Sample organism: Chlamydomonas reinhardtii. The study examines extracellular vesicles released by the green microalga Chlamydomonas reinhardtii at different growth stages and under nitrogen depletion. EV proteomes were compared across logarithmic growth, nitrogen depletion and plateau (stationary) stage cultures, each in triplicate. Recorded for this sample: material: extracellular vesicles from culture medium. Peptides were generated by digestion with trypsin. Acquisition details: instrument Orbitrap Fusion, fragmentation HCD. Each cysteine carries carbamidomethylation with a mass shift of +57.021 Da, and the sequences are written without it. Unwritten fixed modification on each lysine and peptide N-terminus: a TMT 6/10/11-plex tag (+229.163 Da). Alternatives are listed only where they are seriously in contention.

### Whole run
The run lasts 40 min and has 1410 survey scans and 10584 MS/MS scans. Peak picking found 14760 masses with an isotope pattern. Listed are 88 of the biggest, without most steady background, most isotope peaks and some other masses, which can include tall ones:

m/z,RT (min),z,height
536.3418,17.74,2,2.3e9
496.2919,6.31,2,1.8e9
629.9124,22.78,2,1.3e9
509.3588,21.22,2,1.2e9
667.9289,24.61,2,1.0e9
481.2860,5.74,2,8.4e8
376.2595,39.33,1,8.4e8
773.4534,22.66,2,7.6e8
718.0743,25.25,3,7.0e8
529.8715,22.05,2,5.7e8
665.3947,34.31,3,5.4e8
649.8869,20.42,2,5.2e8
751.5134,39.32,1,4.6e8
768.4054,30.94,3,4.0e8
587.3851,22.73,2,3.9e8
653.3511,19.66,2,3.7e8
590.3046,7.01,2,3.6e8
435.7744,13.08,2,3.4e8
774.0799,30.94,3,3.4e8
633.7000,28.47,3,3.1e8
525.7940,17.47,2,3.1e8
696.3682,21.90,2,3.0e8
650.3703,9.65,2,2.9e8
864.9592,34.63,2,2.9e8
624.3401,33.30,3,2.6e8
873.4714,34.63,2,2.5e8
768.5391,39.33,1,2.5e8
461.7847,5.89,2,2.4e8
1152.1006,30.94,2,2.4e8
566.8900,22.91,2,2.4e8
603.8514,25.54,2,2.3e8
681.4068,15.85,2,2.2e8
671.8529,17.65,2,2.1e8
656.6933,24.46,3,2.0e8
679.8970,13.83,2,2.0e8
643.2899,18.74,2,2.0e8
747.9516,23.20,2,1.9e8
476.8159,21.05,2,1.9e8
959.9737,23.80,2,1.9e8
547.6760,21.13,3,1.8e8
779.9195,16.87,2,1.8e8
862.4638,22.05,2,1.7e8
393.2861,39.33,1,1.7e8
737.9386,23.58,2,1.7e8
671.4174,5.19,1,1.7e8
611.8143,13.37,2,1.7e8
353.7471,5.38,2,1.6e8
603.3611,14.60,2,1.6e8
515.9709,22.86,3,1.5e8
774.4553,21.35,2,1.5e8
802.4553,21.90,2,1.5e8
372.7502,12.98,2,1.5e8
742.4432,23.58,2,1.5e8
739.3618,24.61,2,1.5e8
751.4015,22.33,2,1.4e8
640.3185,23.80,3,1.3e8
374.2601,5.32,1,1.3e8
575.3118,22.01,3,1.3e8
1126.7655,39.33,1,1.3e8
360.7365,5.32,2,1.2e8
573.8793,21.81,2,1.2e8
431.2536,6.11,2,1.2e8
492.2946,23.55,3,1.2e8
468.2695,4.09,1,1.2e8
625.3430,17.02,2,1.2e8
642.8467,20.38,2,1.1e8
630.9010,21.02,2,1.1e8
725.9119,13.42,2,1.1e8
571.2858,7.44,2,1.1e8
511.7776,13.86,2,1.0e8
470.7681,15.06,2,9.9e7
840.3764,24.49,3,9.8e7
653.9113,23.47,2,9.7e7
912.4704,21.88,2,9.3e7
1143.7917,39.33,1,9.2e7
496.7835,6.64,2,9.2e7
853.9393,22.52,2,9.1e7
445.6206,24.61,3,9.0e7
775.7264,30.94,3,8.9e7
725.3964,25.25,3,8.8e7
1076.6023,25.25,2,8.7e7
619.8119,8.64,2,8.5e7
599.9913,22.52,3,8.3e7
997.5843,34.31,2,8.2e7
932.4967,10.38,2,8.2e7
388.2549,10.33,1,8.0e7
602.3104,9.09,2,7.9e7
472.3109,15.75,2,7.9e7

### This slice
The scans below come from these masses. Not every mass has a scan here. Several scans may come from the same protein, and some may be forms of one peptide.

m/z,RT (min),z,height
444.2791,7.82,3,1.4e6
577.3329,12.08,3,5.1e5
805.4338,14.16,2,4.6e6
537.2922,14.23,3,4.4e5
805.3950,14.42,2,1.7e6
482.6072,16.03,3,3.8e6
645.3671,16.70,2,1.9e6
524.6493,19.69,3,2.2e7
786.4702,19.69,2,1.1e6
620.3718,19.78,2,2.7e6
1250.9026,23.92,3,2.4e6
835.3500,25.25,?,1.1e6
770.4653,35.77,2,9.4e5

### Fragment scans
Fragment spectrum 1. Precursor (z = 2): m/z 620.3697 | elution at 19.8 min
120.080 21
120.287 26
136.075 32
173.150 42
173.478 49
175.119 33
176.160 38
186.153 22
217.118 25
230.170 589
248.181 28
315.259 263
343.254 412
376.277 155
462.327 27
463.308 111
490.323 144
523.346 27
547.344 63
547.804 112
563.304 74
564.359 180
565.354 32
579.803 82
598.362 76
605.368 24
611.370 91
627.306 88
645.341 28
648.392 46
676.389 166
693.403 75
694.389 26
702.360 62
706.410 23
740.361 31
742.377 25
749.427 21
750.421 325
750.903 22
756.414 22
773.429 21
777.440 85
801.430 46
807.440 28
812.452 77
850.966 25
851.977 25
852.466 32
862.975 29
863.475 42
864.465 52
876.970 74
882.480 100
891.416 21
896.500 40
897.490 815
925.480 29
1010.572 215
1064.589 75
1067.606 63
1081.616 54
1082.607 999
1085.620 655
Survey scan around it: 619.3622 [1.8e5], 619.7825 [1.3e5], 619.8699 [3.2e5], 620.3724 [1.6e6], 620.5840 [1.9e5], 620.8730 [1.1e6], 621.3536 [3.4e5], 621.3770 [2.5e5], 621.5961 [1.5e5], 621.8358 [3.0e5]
Putative IDs:
#1 IFGETSK | 0.99
Annotated peaks: Imm-F = 120.080, cleaved tag = 230.170, a1 = 315.259, b1 = 343.254, y1 = 376.277, a2 = 462.327, y2 = 463.308, b2 = 490.323, b3 = 547.344, y3 = 564.359, prec-H2O++ = 611.370, a4 = 648.392, b4 = 676.389, y4 = 693.403, y5 = 750.421, b5 = 777.440, b6 = 864.465, y6 = 897.490

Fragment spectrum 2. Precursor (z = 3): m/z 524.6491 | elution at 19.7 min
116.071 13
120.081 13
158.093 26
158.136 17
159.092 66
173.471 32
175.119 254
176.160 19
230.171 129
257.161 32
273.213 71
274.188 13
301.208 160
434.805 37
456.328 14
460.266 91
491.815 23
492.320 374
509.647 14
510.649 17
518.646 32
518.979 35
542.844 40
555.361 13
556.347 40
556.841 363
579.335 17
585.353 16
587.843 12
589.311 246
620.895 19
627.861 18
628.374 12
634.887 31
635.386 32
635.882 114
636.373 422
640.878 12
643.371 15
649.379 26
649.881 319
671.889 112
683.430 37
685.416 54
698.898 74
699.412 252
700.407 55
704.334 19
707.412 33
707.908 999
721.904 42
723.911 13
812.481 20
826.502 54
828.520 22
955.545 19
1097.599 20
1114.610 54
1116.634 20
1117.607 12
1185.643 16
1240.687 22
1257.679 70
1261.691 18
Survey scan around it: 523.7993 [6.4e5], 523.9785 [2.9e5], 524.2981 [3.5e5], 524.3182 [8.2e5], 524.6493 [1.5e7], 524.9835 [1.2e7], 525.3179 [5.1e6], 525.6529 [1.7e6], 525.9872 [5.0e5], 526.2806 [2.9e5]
Putative IDs:
#1 APIKDEWVR | 0.99
Annotated peaks: y1-NH3 = 158.093, Imm-W = 159.092, y1 = 175.119, cleaved tag = 230.171, y2-NH3 = 257.161, a1 = 273.213, y2 = 274.188, b1 = 301.208, b4++ = 434.805, y3 = 460.266, b5++ = 492.320, prec-H2O+++ = 518.646, prec-NH3+++ = 518.979, b6++ = 556.841, y7-NH3++ = 579.335, y7++ = 587.843, y4 = 589.311, y8-NH3++ = 627.861, y8++ = 636.373, b7-H2O++ = 640.878, b7++ = 649.881, int(PIKD) = 683.430, b8++ = 699.412, y5 = 704.334

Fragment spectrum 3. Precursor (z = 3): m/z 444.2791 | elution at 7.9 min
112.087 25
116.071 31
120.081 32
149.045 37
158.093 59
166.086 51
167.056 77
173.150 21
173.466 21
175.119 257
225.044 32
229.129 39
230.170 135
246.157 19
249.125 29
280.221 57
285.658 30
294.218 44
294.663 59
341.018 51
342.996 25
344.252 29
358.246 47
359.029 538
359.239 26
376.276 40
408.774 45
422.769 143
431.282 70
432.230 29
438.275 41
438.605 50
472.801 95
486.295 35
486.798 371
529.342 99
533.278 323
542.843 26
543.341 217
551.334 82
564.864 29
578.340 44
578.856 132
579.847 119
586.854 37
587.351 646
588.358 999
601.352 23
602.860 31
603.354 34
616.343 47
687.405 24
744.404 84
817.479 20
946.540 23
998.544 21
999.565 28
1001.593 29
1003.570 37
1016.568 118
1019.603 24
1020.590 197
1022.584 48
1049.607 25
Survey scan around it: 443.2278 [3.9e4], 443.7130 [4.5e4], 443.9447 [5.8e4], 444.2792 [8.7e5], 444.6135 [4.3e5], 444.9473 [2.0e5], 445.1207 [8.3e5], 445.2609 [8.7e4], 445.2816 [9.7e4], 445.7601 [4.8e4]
Putative IDs:
#1 KQEQLAR | 0.99
Annotated peaks: Imm-R-NH3 = 112.087, y1-NH3 = 158.093, y1 = 175.119, y2-NH3 = 229.129, cleaved tag = 230.170, y2 = 246.157, b1++ = 294.218, b2++ = 358.246, y3 = 359.239, b3++ = 422.769, prec-H2O+++ = 438.275, prec-NH3+++ = 438.605, b4++ = 486.798, b5++ = 543.341, b6++ = 578.856, y5 = 616.343, y6 = 744.404

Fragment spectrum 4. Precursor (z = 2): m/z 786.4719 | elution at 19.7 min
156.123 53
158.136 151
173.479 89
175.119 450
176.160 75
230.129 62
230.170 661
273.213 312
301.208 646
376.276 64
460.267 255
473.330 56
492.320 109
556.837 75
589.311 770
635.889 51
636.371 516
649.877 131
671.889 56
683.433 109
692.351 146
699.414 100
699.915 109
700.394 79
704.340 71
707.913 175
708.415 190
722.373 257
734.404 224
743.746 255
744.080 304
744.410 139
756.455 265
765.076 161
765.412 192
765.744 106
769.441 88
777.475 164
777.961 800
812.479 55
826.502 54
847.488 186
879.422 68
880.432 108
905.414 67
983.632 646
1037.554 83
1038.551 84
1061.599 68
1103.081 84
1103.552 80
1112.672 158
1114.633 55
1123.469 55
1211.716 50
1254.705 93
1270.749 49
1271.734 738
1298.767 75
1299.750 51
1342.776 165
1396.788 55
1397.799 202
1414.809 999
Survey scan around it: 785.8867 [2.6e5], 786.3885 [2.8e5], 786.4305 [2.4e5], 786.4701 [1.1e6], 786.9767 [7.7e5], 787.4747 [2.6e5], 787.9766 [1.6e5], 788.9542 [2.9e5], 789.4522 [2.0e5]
The same neutral mass as scan 2, at another charge and at about the same time. Recurring here: scan 2's b6++, b7++, b8++, y1, y3, y4, y5 and y8++.
Putative IDs:
#1 APIKDEWVR | 0.99
Annotated peaks: y1 = 175.119, cleaved tag = 230.170, a1 = 273.213, b1 = 301.208, y3 = 460.267, b5++ = 492.320, b6++ = 556.837, y4 = 589.311, y8++ = 636.371, b7++ = 649.877, int(PIKD) = 683.433, b8++ = 699.414, b8++ M+1 = 699.915, y5 = 704.340, prec-NH3++ = 777.961, b5 = 983.632, y6 = 1061.599, b6 = 1112.672, y8-NH3 = 1254.705, y8 = 1271.734

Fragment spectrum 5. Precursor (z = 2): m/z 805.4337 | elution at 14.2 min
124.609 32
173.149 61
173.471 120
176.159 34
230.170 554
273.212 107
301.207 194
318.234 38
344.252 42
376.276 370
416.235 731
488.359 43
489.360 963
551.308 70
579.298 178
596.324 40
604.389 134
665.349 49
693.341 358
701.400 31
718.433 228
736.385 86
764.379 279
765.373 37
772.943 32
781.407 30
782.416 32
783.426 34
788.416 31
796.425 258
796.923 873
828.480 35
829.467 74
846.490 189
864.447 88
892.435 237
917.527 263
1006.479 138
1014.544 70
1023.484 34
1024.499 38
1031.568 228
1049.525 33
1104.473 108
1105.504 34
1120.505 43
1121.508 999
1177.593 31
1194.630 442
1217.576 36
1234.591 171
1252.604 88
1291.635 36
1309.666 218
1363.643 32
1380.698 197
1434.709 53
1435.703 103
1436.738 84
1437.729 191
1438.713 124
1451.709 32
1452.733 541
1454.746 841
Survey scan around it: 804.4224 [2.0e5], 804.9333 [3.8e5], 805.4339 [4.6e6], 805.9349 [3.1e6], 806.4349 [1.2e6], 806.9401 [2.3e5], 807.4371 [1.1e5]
Putative IDs:
#1 ADYNAQNDLK | 0.99
Annotated peaks: cleaved tag = 230.170, a1 = 273.212, b1 = 301.207, y1 = 376.276, b2 = 416.235, y2 = 489.360, a3 = 551.308, b3 = 579.298, y3 = 604.389, a4 = 665.349, b4 = 693.341, y4-NH3 = 701.400, y4 = 718.433, a5 = 736.385, b5 = 764.379, prec-H2O++ = 796.425, prec-NH3++ = 796.923, y5-H2O = 828.480, y5-NH3 = 829.467, y5 = 846.490, a6 = 864.447, b6 = 892.435, y6 = 917.527, b7 = 1006.479, y7-NH3 = 1014.544, y7 = 1031.568, b8-NH3 = 1104.473, b8 = 1121.508, y8 = 1194.630, b9-NH3 = 1217.576, b9 = 1234.591, y9 = 1309.666

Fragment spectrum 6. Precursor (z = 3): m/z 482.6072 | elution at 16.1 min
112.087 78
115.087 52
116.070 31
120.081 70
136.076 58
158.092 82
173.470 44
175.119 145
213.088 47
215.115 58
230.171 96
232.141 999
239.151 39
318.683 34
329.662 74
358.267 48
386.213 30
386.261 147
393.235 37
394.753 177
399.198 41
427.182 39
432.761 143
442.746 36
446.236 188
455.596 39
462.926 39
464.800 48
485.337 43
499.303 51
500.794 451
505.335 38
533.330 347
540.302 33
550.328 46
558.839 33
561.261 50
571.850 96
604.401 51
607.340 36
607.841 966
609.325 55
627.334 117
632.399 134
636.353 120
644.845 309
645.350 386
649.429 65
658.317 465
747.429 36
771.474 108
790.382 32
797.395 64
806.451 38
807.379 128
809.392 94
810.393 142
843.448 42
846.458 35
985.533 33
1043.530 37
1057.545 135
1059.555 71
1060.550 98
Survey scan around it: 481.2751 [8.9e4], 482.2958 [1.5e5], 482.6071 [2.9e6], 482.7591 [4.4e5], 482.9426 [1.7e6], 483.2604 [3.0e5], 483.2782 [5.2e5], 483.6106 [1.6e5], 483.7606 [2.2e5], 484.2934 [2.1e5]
Putative IDs:
#1 GVFVRPDVDGR | 0.99
Annotated peaks: Imm-R-NH3 = 112.087, Imm-F = 120.081, y1-NH3 = 158.092, y1 = 175.119, int(PD) = 213.088, y2-NH3 = 215.115, cleaved tag = 230.171, y2 = 232.141, y6++ = 329.662, a2 = 358.267, b2 = 386.261, b5++ = 394.753, y7-NH3++ = 399.198, int(PDVD) = 427.182, y4 = 446.236, b7++ = 500.794, a3 = 505.335, b3 = 533.330, b8++ = 550.328, y5 = 561.261, a4 = 604.401, b9++ = 607.841, b4 = 632.399, b10++ = 636.353, y6 = 658.317, b5-NH3 = 771.474, y7-NH3 = 797.395, y9-NH3 = 1043.530, y9 = 1060.550

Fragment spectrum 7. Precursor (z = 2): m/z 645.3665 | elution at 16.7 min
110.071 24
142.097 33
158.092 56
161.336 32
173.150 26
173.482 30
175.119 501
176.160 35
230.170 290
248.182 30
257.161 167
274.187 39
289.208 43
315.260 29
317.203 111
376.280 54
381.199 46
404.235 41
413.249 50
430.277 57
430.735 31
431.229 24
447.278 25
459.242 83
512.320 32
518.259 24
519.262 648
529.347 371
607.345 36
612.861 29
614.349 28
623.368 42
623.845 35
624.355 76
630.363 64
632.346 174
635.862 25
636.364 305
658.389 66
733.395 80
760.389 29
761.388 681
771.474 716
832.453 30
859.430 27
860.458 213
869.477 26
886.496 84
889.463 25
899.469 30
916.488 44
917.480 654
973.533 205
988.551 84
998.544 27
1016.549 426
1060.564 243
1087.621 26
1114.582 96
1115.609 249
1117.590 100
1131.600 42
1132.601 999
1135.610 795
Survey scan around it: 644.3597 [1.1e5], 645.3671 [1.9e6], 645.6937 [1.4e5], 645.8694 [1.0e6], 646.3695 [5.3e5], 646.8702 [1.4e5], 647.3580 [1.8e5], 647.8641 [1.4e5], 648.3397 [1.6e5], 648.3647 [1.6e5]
Putative IDs:
#1 SSDLEVGVVR | 0.99
Annotated peaks: y1-NH3 = 158.092, y1 = 175.119, cleaved tag = 230.170, y2-NH3 = 257.161, y2 = 274.187, a1 = 289.208, b1 = 317.203, b2 = 404.235, y4-NH3 = 413.249, y4 = 430.277, y5-NH3 = 512.320, b3 = 519.262, y5 = 529.347, b4 = 632.346, prec-H2O++ = 636.364, y6 = 658.389, a5 = 733.395, b5 = 761.388, y7 = 771.474, b6 = 860.458, y8-NH3 = 869.477, y8 = 886.496, b7-H2O = 899.469, b7 = 917.480, y9 = 973.533, a8 = 988.551, b8-H2O = 998.544, b8 = 1016.549, a9 = 1087.621, b9 = 1115.609

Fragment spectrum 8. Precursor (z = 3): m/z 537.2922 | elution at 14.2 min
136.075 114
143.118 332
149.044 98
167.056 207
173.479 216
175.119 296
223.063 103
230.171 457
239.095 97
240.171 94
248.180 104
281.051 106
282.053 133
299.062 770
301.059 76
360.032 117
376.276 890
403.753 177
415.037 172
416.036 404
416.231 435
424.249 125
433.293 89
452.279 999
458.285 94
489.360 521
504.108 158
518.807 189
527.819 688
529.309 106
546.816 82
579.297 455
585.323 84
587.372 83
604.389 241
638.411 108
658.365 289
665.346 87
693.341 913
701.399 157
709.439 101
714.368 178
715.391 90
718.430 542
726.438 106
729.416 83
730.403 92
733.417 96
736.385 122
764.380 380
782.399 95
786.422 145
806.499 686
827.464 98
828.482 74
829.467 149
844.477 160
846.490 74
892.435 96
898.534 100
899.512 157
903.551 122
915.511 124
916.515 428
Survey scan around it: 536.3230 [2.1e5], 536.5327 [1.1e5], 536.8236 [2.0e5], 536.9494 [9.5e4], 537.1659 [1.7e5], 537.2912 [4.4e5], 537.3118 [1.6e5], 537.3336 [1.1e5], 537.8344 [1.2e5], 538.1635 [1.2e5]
The same neutral mass as scan 5, at another charge and at about the same time. The peaks in common include scan 5's b4, b5, b6, y1, y2, y3, y4 and y5.
Putative IDs:
#1 ADYNAQNDLK | 0.99
Annotated peaks: Imm-Y = 136.075, cleaved tag = 230.171, y1 = 376.276, b2 = 416.231, y2 = 489.360, b3 = 579.297, y3 = 604.389, a4 = 665.346, b4 = 693.341, y4-NH3 = 701.399, y4 = 718.430, a5 = 736.385, b5 = 764.380, y5-H2O = 828.482, y5-NH3 = 829.467, y5 = 846.490, b6 = 892.435, y6-H2O = 899.512

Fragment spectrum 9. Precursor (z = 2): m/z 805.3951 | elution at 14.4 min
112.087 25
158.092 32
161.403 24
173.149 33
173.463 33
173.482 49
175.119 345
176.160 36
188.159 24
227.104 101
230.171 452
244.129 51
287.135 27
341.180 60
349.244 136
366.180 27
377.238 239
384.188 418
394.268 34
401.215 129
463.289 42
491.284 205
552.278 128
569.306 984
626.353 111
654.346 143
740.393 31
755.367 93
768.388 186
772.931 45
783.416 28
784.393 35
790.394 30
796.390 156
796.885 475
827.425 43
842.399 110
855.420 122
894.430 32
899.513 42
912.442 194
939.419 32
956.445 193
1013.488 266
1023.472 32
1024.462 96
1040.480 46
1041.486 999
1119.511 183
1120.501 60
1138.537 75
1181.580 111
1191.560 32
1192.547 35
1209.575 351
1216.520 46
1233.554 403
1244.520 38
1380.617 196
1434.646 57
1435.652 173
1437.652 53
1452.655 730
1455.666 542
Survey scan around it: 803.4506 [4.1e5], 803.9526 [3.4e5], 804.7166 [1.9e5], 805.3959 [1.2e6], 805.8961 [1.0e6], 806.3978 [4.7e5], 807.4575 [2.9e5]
Putative IDs:
#1 FNYNSGEPAPER | 0.99
Annotated peaks: Imm-R-NH3 = 112.087, y1-NH3 = 158.092, y1 = 175.119, int(EP) = 227.104, cleaved tag = 230.171, y2-NH3 = 287.135, a1 = 349.244, b1 = 377.238, y3-NH3 = 384.188, y3 = 401.215, a2 = 463.289, b2 = 491.284, y5-NH3 = 552.278, y5 = 569.306, a3 = 626.353, b3 = 654.346, a4 = 740.393, y7 = 755.367, b4 = 768.388, prec-H2O++ = 796.390, prec-NH3++ = 796.885, a5 = 827.425, y8 = 842.399, b5 = 855.420, b6-H2O = 894.430, b6 = 912.442, y9-NH3 = 939.419, y9 = 956.445, a7 = 1013.488, b7-H2O = 1023.472, b7-NH3 = 1024.462, b7 = 1041.486, y10 = 1119.511, b8 = 1138.537, a9 = 1181.580, b9-H2O = 1191.560, b9-NH3 = 1192.547, b9 = 1209.575, y11-NH3 = 1216.520, y11 = 1233.554

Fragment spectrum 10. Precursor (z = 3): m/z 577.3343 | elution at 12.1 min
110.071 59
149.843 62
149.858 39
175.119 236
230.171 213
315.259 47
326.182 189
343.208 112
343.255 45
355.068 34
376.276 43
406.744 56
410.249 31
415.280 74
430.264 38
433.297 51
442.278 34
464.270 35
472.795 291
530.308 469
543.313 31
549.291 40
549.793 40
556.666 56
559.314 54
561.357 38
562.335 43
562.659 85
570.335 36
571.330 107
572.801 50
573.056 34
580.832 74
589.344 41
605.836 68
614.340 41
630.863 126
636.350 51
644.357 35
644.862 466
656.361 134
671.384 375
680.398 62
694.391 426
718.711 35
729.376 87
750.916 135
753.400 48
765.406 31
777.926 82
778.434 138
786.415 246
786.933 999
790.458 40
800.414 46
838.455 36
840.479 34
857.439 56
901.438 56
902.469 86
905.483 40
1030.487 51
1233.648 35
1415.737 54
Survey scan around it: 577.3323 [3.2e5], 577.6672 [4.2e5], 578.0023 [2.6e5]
Putative IDs:
#1 IKEDDTQVPAR | 0.99
Annotated peaks: y1 = 175.119, cleaved tag = 230.171, a1 = 315.259, y3-NH3 = 326.182, y3 = 343.208, b1 = 343.255, b3++ = 415.280, y4 = 442.278, b4++ = 472.795, b5++ = 530.308, y5 = 570.335, prec-H2O+++ = 571.330, b6++ = 580.832, b7-NH3++ = 636.350, b7++ = 644.862, y6 = 671.384, b8++ = 694.391, b10++ = 778.434, y7 = 786.415, y8 = 901.438, y9 = 1030.487

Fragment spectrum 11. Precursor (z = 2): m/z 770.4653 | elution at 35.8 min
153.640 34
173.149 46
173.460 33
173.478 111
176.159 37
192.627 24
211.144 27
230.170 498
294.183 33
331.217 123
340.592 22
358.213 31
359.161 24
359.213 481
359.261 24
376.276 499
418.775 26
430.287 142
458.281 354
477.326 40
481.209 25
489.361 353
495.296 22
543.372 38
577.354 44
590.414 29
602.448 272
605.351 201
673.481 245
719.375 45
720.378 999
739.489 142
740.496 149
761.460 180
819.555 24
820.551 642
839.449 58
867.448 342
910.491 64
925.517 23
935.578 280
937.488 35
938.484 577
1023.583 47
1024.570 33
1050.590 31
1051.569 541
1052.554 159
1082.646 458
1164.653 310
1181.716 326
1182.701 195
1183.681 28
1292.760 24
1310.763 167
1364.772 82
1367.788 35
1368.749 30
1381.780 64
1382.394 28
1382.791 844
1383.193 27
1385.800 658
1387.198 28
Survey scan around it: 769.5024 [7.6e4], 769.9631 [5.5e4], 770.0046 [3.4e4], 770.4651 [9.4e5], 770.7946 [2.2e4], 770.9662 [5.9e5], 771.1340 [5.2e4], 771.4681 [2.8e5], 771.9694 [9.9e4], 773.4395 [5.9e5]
Putative IDs:
#1 EVFDFALLK | 0.99
Annotated peaks: cleaved tag = 230.170, a1 = 331.217, b1 = 359.213, y1 = 376.276, a2 = 430.287, b2 = 458.281, int(FDFA) = 481.209, y2 = 489.361, a3 = 577.354, y3 = 602.448, b3 = 605.351, y4 = 673.481, b4 = 720.378, prec-H2O++ = 761.460, y5 = 820.551, a5 = 839.449, b5 = 867.448, a6 = 910.491, y6 = 935.578, b6 = 938.484, b7 = 1051.569, y7 = 1082.646, b8 = 1164.653, y8 = 1181.716

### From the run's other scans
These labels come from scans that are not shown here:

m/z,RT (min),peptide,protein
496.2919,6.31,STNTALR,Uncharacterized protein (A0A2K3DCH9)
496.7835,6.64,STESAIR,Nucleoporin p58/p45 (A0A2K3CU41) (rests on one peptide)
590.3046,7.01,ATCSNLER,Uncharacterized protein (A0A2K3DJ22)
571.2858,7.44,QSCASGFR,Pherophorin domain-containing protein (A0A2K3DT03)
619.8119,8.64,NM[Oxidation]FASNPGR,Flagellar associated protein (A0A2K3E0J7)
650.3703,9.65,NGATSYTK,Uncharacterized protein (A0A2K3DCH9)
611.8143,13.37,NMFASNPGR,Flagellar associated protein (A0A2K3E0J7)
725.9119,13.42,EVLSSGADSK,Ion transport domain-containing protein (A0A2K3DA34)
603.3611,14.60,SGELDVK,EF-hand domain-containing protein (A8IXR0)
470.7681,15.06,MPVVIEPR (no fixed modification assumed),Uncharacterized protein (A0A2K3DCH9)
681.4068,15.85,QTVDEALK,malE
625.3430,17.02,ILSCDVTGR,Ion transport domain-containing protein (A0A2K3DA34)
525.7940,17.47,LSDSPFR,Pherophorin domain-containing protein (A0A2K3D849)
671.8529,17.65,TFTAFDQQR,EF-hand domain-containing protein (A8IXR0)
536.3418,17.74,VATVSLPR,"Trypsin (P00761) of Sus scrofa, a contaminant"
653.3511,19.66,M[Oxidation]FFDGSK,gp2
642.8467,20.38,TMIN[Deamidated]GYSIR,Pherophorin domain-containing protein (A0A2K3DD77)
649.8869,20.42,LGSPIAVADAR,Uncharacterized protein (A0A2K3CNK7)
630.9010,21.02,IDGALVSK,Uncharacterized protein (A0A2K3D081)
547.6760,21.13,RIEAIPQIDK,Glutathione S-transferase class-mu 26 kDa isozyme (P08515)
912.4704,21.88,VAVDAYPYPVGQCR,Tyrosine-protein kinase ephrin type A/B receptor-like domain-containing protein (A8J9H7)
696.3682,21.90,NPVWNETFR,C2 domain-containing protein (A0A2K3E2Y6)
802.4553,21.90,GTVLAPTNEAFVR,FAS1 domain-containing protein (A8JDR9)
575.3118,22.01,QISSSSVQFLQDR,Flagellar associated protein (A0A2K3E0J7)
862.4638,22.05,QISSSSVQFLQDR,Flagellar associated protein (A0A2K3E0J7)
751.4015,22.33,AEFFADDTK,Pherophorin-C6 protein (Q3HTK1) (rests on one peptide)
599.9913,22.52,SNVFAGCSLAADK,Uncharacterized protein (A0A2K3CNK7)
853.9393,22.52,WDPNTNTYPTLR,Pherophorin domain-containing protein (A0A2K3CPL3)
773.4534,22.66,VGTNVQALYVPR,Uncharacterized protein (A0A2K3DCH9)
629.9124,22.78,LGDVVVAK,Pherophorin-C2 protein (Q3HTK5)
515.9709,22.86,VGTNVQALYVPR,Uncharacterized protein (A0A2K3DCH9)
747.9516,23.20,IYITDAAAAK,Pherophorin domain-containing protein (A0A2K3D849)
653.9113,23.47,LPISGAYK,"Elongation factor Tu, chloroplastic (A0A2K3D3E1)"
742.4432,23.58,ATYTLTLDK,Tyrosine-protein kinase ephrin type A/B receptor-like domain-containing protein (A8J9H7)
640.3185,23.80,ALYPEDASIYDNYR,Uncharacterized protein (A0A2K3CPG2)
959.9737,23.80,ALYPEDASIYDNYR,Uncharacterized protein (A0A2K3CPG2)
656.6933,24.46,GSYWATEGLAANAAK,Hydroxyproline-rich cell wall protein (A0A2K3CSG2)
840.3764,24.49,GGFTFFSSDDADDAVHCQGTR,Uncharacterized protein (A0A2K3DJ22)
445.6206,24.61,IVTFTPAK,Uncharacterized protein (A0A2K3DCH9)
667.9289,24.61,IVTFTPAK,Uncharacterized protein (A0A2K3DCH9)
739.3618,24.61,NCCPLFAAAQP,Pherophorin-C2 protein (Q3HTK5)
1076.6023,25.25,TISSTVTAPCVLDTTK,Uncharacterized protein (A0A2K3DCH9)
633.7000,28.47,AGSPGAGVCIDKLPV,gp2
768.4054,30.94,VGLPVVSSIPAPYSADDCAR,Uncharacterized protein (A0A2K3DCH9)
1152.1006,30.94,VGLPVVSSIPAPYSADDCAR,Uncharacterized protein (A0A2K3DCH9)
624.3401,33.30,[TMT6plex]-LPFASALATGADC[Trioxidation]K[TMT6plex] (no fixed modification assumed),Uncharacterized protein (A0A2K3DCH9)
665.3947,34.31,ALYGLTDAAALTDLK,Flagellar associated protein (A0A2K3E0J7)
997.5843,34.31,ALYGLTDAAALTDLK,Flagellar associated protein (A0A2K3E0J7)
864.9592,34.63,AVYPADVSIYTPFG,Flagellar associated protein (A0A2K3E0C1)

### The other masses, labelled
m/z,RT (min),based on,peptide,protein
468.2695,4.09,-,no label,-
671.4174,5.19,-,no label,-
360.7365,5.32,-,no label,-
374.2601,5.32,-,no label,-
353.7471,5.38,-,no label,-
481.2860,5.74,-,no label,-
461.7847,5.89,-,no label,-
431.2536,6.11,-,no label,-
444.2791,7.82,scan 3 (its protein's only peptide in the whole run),KQEQLAR,IFT43 (rests on one peptide)
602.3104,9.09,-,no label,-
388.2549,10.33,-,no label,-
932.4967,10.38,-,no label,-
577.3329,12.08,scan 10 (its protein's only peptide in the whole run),IKEDDTQVPAR,Prolyl endopeptidase (A0A2K3CNQ9) (rests on one peptide)
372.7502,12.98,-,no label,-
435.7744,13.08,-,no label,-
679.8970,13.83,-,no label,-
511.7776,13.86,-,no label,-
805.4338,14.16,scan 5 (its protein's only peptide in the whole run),ADYNAQNDLK,Nicastrin (A0A2K3DQH1) (rests on one peptide)
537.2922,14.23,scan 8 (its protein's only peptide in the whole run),ADYNAQNDLK,Nicastrin (A0A2K3DQH1) (rests on one peptide)
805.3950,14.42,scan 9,FNYNSGEPAPER,"phosphoglucomutase (alpha-D-glucose-1,6-bisphosphate-dependent) (A8J8Z1)"
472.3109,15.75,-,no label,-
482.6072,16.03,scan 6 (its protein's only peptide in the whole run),GVFVRPDVDGR,Pyrrolo-quinoline quinone repeat domain-containing protein (A0A2K3E5U2) (rests on one peptide)
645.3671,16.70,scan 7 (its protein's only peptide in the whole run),SSDLEVGVVR,Proteasome subunit alpha type (A8IRE2) (rests on one peptide)
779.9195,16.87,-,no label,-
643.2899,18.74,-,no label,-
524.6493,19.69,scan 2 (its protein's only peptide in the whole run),APIKDEWVR,GPR1/FUN34/yaaH family protein (A8IQG4) (rests on one peptide)
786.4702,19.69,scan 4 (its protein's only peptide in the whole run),APIKDEWVR,GPR1/FUN34/yaaH family protein (A8IQG4) (rests on one peptide)
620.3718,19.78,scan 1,IFGETSK,"phosphoglucomutase (alpha-D-glucose-1,6-bisphosphate-dependent) (A8J8Z1)"
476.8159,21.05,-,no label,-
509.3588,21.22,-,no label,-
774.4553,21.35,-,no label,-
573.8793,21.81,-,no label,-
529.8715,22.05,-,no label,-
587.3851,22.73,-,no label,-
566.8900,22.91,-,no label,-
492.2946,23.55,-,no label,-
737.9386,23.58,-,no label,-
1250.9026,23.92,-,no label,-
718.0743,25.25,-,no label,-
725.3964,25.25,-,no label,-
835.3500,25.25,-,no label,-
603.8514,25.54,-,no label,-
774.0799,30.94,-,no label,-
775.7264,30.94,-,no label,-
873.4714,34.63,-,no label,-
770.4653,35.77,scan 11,EVFDFALLK,"phosphoglucomutase (alpha-D-glucose-1,6-bisphosphate-dependent) (A8J8Z1)"
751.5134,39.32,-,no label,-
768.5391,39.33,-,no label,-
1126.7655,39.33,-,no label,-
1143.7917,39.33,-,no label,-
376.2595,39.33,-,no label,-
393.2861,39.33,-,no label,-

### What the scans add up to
- Scans 1, 9 and 11: 3 peptides of phosphoglucomutase (alpha-D-glucose-1,6-bisphosphate-dependent) (CHLRE_06g278210v5, A8J8Z1). These scans cover residues 172-183, 188-194 and 236-244 of its 600 residues.